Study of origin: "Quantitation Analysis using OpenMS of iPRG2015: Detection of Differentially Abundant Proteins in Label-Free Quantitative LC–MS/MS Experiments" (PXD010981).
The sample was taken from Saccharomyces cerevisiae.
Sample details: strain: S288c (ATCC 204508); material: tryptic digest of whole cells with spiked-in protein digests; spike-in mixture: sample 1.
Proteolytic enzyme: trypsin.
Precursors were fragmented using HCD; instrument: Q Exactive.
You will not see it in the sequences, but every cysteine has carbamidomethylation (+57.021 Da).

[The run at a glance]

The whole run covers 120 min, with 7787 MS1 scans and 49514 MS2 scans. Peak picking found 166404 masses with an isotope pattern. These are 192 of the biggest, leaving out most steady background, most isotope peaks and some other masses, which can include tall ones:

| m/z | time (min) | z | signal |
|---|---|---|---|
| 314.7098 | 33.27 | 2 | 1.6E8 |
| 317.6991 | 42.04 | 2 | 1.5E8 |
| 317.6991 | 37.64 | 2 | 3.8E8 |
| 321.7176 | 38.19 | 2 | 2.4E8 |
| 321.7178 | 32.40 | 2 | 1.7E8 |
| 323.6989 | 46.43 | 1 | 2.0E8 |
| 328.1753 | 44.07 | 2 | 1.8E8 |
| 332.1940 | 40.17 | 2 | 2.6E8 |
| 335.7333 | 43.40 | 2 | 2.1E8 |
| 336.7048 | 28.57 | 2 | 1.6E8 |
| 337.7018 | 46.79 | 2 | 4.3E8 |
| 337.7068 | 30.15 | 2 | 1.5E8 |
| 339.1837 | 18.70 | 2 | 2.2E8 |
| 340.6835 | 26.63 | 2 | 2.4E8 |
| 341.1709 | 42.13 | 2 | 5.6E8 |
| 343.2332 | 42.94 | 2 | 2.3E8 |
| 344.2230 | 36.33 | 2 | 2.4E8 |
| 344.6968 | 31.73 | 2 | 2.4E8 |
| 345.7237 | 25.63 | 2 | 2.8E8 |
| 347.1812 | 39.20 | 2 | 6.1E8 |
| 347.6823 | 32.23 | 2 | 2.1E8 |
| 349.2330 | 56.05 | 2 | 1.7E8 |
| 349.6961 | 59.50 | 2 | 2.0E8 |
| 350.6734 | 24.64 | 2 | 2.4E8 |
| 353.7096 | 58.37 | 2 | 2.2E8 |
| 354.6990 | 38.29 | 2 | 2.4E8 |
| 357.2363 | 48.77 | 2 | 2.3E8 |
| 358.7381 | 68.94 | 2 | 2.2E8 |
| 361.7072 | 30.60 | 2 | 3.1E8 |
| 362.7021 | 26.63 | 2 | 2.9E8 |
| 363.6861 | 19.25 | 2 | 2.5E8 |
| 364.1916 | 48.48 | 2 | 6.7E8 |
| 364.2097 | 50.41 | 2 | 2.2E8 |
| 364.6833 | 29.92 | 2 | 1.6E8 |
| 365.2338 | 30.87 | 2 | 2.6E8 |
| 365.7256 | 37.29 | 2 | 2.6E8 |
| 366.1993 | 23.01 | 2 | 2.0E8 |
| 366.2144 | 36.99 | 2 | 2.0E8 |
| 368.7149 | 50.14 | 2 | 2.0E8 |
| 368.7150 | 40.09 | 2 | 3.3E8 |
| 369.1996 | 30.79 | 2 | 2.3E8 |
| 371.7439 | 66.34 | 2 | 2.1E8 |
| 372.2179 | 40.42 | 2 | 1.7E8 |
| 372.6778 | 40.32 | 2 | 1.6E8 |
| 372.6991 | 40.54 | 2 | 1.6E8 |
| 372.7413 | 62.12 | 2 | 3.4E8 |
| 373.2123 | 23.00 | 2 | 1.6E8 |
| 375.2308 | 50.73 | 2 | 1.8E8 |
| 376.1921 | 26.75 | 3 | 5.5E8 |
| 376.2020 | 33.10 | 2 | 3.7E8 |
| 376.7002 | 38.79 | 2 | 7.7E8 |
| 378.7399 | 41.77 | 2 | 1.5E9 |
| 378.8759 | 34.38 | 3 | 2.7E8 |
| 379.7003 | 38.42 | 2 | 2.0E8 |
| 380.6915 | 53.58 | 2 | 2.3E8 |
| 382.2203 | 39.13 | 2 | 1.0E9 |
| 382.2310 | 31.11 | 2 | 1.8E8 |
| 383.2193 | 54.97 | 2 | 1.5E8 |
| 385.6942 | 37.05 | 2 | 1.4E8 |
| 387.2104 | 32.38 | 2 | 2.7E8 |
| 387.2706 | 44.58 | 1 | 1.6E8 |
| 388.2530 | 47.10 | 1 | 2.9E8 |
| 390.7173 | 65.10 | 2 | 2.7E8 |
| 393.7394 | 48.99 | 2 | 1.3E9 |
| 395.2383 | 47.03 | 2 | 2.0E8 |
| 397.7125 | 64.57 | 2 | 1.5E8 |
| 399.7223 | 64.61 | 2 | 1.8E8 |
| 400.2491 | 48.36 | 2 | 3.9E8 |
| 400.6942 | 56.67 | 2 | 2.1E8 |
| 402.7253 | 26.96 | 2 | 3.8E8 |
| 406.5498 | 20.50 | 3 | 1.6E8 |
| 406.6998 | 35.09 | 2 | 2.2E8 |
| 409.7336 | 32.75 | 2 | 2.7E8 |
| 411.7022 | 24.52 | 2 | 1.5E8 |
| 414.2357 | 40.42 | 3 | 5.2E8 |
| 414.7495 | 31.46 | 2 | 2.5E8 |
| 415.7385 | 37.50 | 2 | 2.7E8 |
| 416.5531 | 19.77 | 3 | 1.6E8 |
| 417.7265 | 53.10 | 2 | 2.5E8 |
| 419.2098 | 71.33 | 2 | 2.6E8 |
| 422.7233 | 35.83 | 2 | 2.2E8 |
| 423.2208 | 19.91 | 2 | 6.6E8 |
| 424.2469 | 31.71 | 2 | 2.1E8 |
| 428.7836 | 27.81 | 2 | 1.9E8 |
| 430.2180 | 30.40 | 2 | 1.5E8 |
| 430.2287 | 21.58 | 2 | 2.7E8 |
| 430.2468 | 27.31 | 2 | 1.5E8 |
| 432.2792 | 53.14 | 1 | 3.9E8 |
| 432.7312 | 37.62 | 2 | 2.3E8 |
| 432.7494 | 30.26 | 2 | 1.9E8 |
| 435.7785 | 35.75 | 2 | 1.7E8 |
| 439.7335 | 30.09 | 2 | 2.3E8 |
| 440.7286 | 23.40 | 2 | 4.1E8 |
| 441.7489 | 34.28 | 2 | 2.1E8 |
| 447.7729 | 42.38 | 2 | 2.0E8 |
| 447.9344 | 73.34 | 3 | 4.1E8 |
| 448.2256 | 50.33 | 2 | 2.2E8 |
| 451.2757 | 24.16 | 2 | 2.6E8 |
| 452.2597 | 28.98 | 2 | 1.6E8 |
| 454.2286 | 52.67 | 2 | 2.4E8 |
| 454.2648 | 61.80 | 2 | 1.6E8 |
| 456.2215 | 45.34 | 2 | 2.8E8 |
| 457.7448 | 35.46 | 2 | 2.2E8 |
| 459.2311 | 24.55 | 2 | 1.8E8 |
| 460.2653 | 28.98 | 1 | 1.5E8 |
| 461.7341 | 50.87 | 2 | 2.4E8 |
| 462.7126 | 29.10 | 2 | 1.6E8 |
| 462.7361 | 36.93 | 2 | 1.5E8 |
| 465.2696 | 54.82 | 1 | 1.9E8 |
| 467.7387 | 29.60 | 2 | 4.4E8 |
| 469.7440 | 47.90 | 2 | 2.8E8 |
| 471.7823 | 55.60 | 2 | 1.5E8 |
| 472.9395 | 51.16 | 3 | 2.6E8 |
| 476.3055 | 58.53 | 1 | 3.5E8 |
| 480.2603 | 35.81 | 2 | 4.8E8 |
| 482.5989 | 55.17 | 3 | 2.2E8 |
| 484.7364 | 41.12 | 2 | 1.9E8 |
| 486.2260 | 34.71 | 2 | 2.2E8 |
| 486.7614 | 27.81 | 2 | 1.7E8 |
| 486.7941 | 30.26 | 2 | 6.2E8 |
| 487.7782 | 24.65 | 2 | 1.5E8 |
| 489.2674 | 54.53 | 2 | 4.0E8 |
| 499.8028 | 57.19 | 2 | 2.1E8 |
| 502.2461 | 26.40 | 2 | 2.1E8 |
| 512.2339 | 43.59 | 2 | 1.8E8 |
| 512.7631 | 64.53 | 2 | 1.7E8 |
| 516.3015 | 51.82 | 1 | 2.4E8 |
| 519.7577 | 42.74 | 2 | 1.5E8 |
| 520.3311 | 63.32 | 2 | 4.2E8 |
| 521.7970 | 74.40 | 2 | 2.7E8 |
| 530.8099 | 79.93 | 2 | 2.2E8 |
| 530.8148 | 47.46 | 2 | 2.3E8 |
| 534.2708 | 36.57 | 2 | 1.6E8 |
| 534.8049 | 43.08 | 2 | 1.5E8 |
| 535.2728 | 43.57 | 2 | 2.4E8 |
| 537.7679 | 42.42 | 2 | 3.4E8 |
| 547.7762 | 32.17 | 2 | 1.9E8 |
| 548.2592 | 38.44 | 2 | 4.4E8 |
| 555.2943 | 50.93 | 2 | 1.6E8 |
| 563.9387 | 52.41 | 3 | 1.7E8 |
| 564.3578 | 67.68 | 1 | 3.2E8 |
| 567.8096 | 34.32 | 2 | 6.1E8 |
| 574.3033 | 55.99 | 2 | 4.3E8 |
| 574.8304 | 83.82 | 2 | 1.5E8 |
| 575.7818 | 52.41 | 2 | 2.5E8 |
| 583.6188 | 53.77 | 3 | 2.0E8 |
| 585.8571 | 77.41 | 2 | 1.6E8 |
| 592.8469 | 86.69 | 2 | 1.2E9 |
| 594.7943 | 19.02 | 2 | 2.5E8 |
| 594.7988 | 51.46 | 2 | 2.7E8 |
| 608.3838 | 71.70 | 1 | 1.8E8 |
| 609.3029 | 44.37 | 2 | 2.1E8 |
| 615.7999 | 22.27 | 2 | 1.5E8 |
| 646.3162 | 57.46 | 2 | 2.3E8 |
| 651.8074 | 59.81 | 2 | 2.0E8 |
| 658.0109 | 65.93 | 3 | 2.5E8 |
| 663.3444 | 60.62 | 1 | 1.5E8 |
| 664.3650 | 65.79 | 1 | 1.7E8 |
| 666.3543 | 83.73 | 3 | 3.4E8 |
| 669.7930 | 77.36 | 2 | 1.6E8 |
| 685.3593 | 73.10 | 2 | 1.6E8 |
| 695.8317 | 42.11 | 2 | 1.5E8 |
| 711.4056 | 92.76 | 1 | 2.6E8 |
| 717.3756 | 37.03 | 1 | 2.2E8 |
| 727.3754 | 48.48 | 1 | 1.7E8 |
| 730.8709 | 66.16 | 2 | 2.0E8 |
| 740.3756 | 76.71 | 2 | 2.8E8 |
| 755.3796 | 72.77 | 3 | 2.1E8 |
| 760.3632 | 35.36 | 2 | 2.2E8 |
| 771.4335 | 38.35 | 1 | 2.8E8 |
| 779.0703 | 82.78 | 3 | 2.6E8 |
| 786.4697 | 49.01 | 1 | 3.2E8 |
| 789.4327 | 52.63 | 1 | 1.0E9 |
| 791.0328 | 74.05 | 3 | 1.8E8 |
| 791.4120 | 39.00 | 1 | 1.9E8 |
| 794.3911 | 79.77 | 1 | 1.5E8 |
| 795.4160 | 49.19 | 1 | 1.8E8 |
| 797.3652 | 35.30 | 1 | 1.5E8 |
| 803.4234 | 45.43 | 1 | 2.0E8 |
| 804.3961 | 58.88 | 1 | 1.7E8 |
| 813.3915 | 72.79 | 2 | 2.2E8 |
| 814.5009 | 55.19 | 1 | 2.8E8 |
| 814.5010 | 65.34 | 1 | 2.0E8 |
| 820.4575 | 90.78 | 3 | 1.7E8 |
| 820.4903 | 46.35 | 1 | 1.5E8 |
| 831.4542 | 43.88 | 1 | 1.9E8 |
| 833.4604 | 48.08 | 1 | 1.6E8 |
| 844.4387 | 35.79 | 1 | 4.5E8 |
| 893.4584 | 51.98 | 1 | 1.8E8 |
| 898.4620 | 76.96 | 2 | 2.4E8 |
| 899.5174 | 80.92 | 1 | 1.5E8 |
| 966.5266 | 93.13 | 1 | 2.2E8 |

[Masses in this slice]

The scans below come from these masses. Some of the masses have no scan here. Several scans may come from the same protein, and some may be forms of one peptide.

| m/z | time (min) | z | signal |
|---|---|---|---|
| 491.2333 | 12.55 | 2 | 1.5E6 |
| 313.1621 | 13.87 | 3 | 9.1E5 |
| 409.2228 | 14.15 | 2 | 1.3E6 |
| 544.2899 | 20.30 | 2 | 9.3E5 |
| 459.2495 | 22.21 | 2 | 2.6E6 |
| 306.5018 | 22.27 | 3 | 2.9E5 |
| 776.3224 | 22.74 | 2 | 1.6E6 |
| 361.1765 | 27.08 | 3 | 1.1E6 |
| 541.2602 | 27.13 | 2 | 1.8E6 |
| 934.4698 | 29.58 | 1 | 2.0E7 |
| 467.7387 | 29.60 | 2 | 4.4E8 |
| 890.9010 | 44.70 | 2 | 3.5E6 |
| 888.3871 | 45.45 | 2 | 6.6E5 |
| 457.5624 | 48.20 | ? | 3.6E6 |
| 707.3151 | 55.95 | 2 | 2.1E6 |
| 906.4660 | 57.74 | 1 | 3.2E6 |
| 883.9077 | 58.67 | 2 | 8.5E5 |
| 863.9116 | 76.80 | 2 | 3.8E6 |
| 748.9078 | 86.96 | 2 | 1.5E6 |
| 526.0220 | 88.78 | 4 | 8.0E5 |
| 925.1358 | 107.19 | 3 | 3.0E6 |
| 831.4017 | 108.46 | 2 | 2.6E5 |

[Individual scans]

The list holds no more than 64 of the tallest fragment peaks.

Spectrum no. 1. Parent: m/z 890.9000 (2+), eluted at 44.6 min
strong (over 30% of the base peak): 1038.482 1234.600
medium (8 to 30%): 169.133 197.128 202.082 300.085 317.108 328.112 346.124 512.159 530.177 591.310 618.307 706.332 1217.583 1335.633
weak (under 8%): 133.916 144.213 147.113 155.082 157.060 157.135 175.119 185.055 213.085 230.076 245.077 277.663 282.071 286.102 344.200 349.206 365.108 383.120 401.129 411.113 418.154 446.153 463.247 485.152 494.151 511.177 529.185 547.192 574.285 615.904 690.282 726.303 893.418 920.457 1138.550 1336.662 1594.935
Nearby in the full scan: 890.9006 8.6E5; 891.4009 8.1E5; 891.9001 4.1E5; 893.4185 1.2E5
Annotation: 147.113 is y1; 169.133 is internal PV-CO; 185.055 is b2-NH3; 197.128 is internal PV; 202.082 is b2; 230.076 is internal ND; 245.077 is internal DE; 300.085 is b3-NH3; 317.108 is b3; 328.112 is internal DET-H2O; 346.124 is internal DET; 349.206 is y3; 418.154 is a4; 446.153 is b4; 463.247 is y4; 529.185 is b5-H2O; 530.177 is b5-NH3; 547.192 is b5; 574.285 is y5-NH3; 591.310 is y5; 706.332 is y6; 726.303 is b7-NH3; 1038.482 is y9; 1217.583 is y11-NH3; 1234.600 is y11; 1335.633 is y12
Candidate: SNDETPVFGQDQNTTK 99%
From: Protein transport protein YOS1 (YOS1, Q3E834)

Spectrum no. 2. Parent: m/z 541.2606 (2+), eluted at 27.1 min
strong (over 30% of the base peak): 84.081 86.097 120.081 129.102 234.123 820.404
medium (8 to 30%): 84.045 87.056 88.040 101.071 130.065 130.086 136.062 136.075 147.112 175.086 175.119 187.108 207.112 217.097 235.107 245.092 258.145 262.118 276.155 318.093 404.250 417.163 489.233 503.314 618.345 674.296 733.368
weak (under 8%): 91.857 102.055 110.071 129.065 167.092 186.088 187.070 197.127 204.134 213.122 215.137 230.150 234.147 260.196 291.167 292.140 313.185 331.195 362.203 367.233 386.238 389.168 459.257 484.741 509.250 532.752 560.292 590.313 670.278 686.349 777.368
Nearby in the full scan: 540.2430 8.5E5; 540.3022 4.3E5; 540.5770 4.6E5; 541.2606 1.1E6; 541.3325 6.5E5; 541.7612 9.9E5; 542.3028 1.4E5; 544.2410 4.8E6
Annotation: 84.045 is imm. E-H2O; 84.081 is imm. K-NH3; 87.056 is a1; 88.040 is imm. D; 102.055 is imm. E; 120.081 is imm. F; 129.102 is y1-H2O; 130.086 is y1-NH3; 147.112 is y1; 207.112 is internal FS-CO; 217.097 is internal FS-H2O; 234.123 is a2; 235.107 is internal FS; 245.092 is b2-NH3; 258.145 is y2-H2O; 262.118 is b2; 276.155 is y2; 318.093 is internal SDD; 386.238 is y3-H2O; 404.250 is y3; 417.163 is internal SDDV; 503.314 is y4; 532.752 is p-NH3++; 618.345 is y5; 733.368 is y6; 820.404 is y7
Candidate: NFSDDVKEK 99%
From: Methylenetetrahydrofolate dehydrogenase [NAD(+)] (MTD1, Q02046)

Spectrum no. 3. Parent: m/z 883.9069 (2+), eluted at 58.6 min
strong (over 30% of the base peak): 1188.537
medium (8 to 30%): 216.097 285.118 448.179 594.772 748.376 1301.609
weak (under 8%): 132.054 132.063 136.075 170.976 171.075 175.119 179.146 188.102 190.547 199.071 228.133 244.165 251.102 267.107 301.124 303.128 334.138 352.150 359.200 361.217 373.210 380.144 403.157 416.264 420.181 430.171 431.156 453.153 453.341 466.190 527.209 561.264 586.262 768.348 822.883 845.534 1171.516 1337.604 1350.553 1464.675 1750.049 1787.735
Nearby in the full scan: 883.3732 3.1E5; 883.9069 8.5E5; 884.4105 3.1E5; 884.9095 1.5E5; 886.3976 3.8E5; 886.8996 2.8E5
Annotation: 136.075 is imm. Y; 175.119 is y1; 188.102 is a2; 199.071 is b2-NH3; 216.097 is b2; 251.102 is internal SY; 285.118 is b3-H2O; 303.128 is b3; 334.138 is internal TSY-H2O; 352.150 is internal TSY; 361.217 is y3; 448.179 is b4-H2O; 466.190 is b4; 561.264 is b5-H2O; 586.262 is y10-NH3++; 594.772 is y10++; 748.376 is y6; 1171.516 is y10-NH3; 1188.537 is y10; 1301.609 is y11; 1464.675 is y12
Candidate: NTSYIPNNDNCLSVR 99%
From: Ribosome biogenesis protein UTP30 (UTP30, P36144)

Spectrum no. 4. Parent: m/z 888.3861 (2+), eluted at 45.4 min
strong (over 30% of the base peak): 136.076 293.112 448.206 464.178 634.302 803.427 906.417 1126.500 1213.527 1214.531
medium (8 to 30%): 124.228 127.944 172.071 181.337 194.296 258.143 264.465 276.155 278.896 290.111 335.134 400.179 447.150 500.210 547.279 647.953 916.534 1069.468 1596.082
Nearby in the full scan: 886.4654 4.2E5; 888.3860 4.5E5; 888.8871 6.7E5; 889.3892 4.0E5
Annotation: 136.076 is imm. Y; 172.071 is b2; 258.143 is y2-H2O; 276.155 is y2; 293.112 is internal YE; 335.134 is b3; 447.150 is b4-NH3; 448.206 is y4; 464.178 is b4; 547.279 is y5; 634.302 is y6; 906.417 is y9; 1069.468 is y10; 1126.500 is y11; 1213.527 is y12; 1214.531 is y12 isotope
Candidate: GNYEVSGYGSQSVGDEK 99%
From: Dolichyl-phosphate-mannose--protein mannosyltransferase 6 (PMT6, P42934)

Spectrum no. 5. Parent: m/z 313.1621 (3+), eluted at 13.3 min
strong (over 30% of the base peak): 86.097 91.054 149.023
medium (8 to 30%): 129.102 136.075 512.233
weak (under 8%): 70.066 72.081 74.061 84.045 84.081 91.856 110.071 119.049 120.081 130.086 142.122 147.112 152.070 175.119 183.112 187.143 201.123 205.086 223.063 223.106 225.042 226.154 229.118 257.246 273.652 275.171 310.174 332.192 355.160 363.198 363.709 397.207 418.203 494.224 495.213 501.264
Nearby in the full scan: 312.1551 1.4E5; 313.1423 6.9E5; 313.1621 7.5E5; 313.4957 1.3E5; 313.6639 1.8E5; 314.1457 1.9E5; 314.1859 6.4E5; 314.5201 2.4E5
Annotation: 84.045 is imm. E-H2O; 84.081 is imm. K-NH3; 86.097 is imm. L/I; 136.075 is imm. Y; 175.119 is y1; 273.652 is y4++; 418.203 is y3
Candidate: YLDKENR 90%
From: Methylenetetrahydrofolate dehydrogenase [NAD(+)] (MTD1, Q02046)

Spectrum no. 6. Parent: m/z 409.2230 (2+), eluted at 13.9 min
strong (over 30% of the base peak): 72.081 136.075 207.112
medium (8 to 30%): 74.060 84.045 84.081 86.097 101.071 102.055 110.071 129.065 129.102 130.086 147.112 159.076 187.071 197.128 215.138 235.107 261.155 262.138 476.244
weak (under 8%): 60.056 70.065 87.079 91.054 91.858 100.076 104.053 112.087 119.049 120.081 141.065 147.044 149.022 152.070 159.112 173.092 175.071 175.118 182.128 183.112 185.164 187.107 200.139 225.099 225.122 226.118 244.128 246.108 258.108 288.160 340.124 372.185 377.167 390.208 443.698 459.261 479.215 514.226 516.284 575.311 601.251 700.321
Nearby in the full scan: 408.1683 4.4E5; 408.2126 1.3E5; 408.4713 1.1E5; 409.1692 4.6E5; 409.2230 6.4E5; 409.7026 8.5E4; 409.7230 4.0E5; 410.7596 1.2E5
Annotation: 72.081 is imm. V; 84.045 is imm. E-H2O; 84.081 is imm. K-NH3; 86.097 is imm. L/I; 101.071 is imm. Q; 102.055 is a1; 129.102 is y1-H2O; 130.086 is y1-NH3; 147.112 is y1; 215.138 is a2; 225.122 is b2-H2O; 244.128 is y2-NH3; 261.155 is y2; 288.160 is y5++; 372.185 is y3-NH3; 476.244 is y4; 575.311 is y5
Candidate: EIVSQNK 70%
From: Bifunctional purine biosynthesis protein ADE17 (ADE17, P38009), if the peptide is right

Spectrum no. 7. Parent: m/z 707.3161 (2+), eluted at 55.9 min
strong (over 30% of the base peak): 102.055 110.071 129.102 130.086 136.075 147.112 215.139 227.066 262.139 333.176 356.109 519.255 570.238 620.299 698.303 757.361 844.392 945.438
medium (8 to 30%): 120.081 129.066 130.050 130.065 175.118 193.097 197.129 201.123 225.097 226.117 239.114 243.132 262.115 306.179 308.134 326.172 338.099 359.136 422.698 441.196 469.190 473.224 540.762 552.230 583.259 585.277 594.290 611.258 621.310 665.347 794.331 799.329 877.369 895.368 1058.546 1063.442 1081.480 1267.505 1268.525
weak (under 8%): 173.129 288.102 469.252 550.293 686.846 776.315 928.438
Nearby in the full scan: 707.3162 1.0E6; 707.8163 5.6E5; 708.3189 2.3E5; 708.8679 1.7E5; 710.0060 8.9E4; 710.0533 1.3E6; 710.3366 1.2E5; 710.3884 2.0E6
Annotation: 102.055 is imm. E; 110.071 is imm. H; 129.102 is y1-H2O; 130.086 is y1-NH3; 147.112 is y1; 197.129 is internal LT-H2O; 215.139 is internal LT; 225.097 is internal SH; 227.066 is b2; 239.114 is internal HT; 243.132 is internal EL; 262.139 is y2; 333.176 is y3; 338.099 is b3-H2O; 356.109 is b3; 422.698 is y7++; 441.196 is a4; 469.190 is b4; 473.224 is y8++; 519.255 is y4; 552.230 is b5-H2O; 570.238 is b5; 585.277 is y10-H2O++; 594.290 is y10++; 620.299 is y5; 698.303 is p-H2O++; 757.361 is y6; 776.315 is b7-H2O; 794.331 is b7; 844.392 is y7; 877.369 is b8-H2O; 895.368 is b8; 945.438 is y8; 1063.442 is b9-H2O; 1267.505 is b11
Candidate: [Gln->pyro-Glu]-QDELTSHTWADK 99%
From: Autophagy-related protein 27 (ATG27, P46989)

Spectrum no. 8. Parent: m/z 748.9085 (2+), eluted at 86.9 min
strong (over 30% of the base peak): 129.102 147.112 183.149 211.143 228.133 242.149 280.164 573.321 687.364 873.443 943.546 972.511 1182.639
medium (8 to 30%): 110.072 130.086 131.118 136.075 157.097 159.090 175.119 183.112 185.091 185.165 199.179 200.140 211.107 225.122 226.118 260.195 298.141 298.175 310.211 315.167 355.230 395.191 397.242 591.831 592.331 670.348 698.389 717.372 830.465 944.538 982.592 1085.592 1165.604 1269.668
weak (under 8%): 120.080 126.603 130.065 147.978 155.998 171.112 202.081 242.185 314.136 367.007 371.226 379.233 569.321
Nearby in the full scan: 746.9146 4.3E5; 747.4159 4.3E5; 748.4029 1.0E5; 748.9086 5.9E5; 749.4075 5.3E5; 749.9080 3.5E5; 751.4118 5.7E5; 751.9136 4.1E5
Annotation: 129.102 is y1-H2O; 130.086 is y1-NH3; 147.112 is y1; 157.097 is internal SP-CO; 159.090 is imm. W; 183.149 is internal PL-CO; 185.091 is internal SP; 200.140 is a2; 202.081 is internal NS; 211.107 is b2-NH3; 211.143 is internal PL; 228.133 is b2; 242.185 is y2-H2O; 260.195 is y2; 280.164 is internal SPL-H2O; 298.141 is b3-NH3; 298.175 is internal SPL; 310.211 is internal PLV; 314.136 is internal PSE; 315.167 is b3; 371.226 is y3-H2O; 395.191 is b4-NH3; 397.242 is internal SPLV; 573.321 is y5; 591.831 is y10++; 592.331 is y10++ isotope; 687.364 is y6; 873.443 is y7; 972.511 is y8; 1085.592 is y9; 1182.639 is y10; 1269.668 is y11
Candidate: LNSPLVWNPSELK 99%
From: Ribosomal lysine N-methyltransferase 1 (RKM1, Q08961)

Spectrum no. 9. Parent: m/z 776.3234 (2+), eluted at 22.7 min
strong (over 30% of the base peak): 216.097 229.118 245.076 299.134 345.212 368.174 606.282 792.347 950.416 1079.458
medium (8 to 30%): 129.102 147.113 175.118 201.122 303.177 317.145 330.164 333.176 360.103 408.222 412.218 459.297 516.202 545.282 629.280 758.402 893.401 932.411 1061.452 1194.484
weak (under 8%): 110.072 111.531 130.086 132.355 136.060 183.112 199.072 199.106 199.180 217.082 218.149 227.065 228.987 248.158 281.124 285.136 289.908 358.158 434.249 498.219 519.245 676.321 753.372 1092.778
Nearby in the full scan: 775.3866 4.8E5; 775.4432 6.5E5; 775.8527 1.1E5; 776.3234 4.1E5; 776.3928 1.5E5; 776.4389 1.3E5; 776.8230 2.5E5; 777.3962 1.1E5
Annotation: 175.118 is y1; 199.072 is internal ES-H2O; 201.122 is a2; 216.097 is internal GTG; 217.082 is internal ES; 227.065 is internal DE-H2O; 229.118 is b2; 245.076 is internal DE; 303.177 is y2; 330.164 is a3; 358.158 is b3; 360.103 is internal DED; 606.282 is y5; 792.347 is y7; 893.401 is y8; 932.411 is y9-H2O; 950.416 is y9; 1061.452 is y10-H2O; 1079.458 is y10; 1194.484 is y11
Candidate: LDEDEGTGESSEQR 99%
From: U3 small nucleolar RNA-associated protein 9 (UTP9, P38882)

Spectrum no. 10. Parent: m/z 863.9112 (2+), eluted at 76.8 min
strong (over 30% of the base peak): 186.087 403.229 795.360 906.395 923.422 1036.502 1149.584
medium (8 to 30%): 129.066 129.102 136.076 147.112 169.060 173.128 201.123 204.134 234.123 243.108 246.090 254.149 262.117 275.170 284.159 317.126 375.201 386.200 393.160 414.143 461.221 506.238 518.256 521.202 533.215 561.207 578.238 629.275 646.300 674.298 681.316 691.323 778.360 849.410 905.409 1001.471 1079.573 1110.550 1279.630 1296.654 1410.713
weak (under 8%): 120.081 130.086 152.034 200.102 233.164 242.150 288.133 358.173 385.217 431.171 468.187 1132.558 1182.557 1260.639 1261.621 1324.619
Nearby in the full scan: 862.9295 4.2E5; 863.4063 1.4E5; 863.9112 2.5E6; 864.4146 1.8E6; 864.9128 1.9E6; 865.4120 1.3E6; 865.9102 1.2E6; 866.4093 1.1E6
Annotation: 120.081 is imm. F; 129.066 is internal AG; 129.102 is y1-H2O; 130.086 is y1-NH3; 136.076 is imm. Y; 147.112 is y1; 169.060 is b2-NH3; 186.087 is b2; 200.102 is internal QA; 204.134 is y2; 234.123 is internal NF-CO; 242.150 is internal LQ; 243.108 is internal QN; 246.090 is internal MN; 262.117 is internal NF; 275.170 is y3; 317.126 is b3; 375.201 is internal NFI; 385.217 is y4-H2O; 386.200 is y4-NH3; 393.160 is internal MNF; 403.229 is y4; 414.143 is b4-NH3; 431.171 is b4; 506.238 is internal MNFI; 518.256 is y5; 521.202 is internal QNYD; 561.207 is b5-NH3; 578.238 is b5; 674.298 is b6-NH3; 681.316 is y6; 691.323 is b6; 795.360 is y7; 905.409 is y8-H2O; 906.395 is y8-NH3; 923.422 is y8; 1036.502 is y9; 1132.558 is y10-NH3; 1149.584 is y10; 1279.630 is y11-NH3; 1296.654 is y11
Candidate: GQMNFILQNYDQAGK 99%
From: Mitochondrial import receptor subunit TOM70 (TOM70, P07213)

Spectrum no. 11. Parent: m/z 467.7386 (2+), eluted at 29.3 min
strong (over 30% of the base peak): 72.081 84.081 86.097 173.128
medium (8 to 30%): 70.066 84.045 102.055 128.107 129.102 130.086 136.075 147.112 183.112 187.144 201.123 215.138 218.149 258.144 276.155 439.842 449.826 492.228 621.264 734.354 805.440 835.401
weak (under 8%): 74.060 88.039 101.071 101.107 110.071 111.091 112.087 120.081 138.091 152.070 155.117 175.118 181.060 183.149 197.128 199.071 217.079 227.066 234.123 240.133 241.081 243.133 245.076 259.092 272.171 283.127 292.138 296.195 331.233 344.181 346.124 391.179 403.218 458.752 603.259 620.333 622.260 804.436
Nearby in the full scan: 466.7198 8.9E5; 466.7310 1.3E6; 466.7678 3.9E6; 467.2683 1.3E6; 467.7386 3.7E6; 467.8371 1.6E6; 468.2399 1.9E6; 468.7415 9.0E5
Annotation: 72.081 is imm. V; 74.060 is imm. T; 84.045 is imm. E-H2O; 84.081 is imm. K-NH3; 86.097 is imm. L/I; 88.039 is imm. D; 101.107 is imm. K; 102.055 is imm. E; 129.102 is y1-H2O; 130.086 is y1-NH3; 147.112 is y1; 173.128 is a2; 183.112 is b2-H2O; 187.144 is internal TL-CO; 197.128 is internal TL-H2O; 199.071 is internal TD-H2O; 201.123 is b2; 215.138 is internal TL; 217.079 is internal TD; 227.066 is internal DE-H2O; 243.133 is internal LE; 245.076 is internal DE; 258.144 is y2-H2O; 276.155 is y2; 296.195 is b3-H2O; 344.181 is internal TLE; 346.124 is internal ETD; 391.179 is y3; 492.228 is y4; 603.259 is y5-H2O; 734.354 is y6; 835.401 is y7
Candidate: VTLETDEK 99%
From: Regulation of enolase protein 1 (REE1, P40893)

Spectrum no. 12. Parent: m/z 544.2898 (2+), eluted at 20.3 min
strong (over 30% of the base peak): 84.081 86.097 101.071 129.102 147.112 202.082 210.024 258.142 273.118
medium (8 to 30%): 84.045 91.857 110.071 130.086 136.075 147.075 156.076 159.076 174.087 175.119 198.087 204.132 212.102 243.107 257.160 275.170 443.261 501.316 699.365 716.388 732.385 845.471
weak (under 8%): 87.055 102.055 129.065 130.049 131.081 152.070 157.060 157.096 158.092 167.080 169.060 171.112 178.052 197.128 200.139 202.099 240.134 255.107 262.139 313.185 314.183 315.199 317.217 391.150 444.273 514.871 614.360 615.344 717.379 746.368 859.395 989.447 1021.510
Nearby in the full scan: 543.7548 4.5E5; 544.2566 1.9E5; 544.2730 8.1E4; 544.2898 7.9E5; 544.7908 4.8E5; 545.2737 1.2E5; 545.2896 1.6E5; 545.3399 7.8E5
Annotation: 84.045 is imm. Q-NH3; 84.081 is imm. K-NH3; 87.055 is a1; 101.071 is imm. Q; 129.102 is y1-H2O; 130.086 is y1-NH3; 147.112 is y1; 174.087 is a2; 202.082 is b2; 240.134 is internal APA; 255.107 is b3-H2O; 257.160 is y2-H2O; 258.142 is y2-NH3; 273.118 is b3; 275.170 is y2; 443.261 is y4; 615.344 is y6; 699.365 is y7-NH3; 716.388 is y7
Candidate: NSAVTTAPAQK 95%
From: CRE-binding bZIP protein SKO1 (SKO1, Q02100)

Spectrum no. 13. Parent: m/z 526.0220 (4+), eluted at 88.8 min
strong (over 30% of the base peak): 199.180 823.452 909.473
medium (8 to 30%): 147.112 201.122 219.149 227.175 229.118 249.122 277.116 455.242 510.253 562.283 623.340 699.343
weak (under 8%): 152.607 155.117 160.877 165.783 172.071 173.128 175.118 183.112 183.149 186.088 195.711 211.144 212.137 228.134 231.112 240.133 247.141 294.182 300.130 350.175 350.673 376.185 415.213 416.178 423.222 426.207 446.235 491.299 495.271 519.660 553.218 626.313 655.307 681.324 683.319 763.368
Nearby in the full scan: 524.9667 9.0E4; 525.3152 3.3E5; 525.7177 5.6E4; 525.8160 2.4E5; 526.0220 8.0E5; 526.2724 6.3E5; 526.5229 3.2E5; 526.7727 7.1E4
Annotation: 147.112 is y1; 228.134 is b2; 300.130 is internal NGQ; 350.175 is y5++; 376.185 is internal VEF; 415.213 is y3; 416.178 is internal HFM; 455.242 is y7++; 495.271 is internal PIHF; 562.283 is y4; 626.313 is internal PIHFM; 699.343 is y5; 763.368 is internal PIHFMH; 909.473 is y7
Candidate: INGQFGTVEFVPIHFMHK 90%
From: Alpha,alpha-trehalose-phosphate synthase [UDP-forming] 56 kDa subunit (TPS1, Q00764)

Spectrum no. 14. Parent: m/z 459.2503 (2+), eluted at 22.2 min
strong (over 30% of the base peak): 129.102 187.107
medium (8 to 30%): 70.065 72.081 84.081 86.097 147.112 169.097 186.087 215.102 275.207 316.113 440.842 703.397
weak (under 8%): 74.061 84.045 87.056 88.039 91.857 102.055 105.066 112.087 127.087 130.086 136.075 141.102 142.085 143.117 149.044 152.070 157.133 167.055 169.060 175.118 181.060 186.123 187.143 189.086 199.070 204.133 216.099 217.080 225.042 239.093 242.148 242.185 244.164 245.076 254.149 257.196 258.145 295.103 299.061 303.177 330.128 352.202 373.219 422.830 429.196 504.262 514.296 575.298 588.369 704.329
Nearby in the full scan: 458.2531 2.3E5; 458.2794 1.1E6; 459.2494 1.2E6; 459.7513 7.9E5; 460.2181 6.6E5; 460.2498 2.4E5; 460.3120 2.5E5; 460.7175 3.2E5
Annotation: 72.081 is imm. V; 84.045 is imm. E-H2O; 84.081 is imm. K-NH3; 86.097 is imm. L/I; 88.039 is a1; 102.055 is imm. E; 129.102 is y1-H2O; 130.086 is y1-NH3; 147.112 is y1; 187.107 is a2; 215.102 is b2; 217.080 is internal DE-CO; 242.185 is internal IK; 245.076 is internal DE; 257.196 is y2-H2O; 275.207 is y2; 316.113 is internal DEA; 330.128 is b3; 352.202 is y6++; 429.196 is internal DEAI; 588.369 is y5; 703.397 is y6
Candidate: DVDEAIKK 95%
From: Nuclear polyadenylated RNA-binding protein 3 (NAB3, P38996)

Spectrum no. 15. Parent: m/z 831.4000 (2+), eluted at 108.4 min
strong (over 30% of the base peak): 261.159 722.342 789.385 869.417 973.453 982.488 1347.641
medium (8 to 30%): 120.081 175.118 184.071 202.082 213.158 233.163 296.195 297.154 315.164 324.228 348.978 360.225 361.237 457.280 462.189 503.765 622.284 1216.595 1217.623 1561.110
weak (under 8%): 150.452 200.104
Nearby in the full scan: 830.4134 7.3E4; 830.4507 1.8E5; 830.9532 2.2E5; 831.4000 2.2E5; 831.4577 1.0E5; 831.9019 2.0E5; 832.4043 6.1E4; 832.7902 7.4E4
Annotation: 120.081 is imm. F; 175.118 is y1; 184.071 is b2-H2O; 202.082 is b2; 233.163 is internal FI-CO; 261.159 is internal FI; 297.154 is b3-H2O; 315.164 is b3; 722.342 is y6; 869.417 is y7; 982.488 is y8; 1216.595 is y10; 1347.641 is y11
Candidate: NSIMSFIFPSYAER 99%
From: Nucleoporin NDC1 (NDC1, P32500)

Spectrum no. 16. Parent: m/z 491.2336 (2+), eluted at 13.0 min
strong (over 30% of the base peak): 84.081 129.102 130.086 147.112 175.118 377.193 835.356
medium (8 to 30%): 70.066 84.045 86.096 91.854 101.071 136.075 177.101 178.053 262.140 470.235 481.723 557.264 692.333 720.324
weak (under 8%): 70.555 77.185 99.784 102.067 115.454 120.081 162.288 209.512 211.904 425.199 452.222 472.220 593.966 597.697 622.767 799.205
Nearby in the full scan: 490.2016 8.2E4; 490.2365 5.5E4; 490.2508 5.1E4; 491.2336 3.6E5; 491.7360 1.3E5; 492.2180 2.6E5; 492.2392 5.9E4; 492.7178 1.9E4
Annotation: 70.066 is imm. P; 84.045 is imm. E-H2O; 84.081 is imm. K-NH3; 129.102 is y1-H2O; 130.086 is y1-NH3; 136.075 is imm. Y; 147.112 is y1; 262.140 is y2; 425.199 is y3; 452.222 is b4-H2O; 470.235 is b4; 557.264 is b5; 692.333 is a6; 720.324 is b6; 835.356 is b7
Candidate: RSPESYDK 99%
From: Mitochondrial import receptor subunit TOM70 (TOM70, P07213)

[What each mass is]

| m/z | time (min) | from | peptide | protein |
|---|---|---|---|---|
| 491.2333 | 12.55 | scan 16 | RSPESYDK | TOM70 |
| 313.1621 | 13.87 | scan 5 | YLDKENR | MTD1 |
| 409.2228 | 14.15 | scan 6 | EIVSQNK (uncertain) | ADE17, if the peptide is right |
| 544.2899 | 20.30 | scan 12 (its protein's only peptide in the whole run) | NSAVTTAPAQK | SKO1 (rests on one peptide) |
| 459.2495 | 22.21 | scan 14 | DVDEAIKK | NAB3 |
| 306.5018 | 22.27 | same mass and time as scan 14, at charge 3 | DVDEAIKK | NAB3 |
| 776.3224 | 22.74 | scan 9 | LDEDEGTGESSEQR | UTP9 |
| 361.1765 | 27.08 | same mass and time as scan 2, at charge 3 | NFSDDVKEK | MTD1 |
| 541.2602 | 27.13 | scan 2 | NFSDDVKEK | MTD1 |
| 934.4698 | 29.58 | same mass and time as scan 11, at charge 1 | VTLETDEK | REE1 |
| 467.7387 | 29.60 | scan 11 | VTLETDEK | REE1 |
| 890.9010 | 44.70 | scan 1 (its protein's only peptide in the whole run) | SNDETPVFGQDQNTTK | YOS1 (rests on one peptide) |
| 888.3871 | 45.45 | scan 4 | GNYEVSGYGSQSVGDEK | PMT6 |
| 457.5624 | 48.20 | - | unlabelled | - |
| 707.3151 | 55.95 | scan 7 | [Gln->pyro-Glu]-QDELTSHTWADK | ATG27 |
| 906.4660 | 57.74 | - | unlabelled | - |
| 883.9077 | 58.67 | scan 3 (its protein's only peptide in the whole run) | NTSYIPNNDNCLSVR | UTP30 (rests on one peptide) |
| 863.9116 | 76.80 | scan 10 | GQMNFILQNYDQAGK | TOM70 |
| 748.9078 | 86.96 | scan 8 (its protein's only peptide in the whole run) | LNSPLVWNPSELK | RKM1 (rests on one peptide) |
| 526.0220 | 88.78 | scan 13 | INGQFGTVEFVPIHFMHK | TPS1 |
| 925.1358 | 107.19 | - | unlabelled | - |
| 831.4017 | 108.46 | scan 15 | NSIMSFIFPSYAER | NDC1 |

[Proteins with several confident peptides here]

- Scans 2 and 5: 2 peptides of Methylenetetrahydrofolate dehydrogenase [NAD(+)] (MTD1, Q02046). These scans cover residues 137-143 and 279-287 of its 320 residues.
- Scans 10 and 16: 2 peptides of Mitochondrial import receptor subunit TOM70 (TOM70, P07213). These scans cover residues 293-300 and 404-418 of its 617 residues.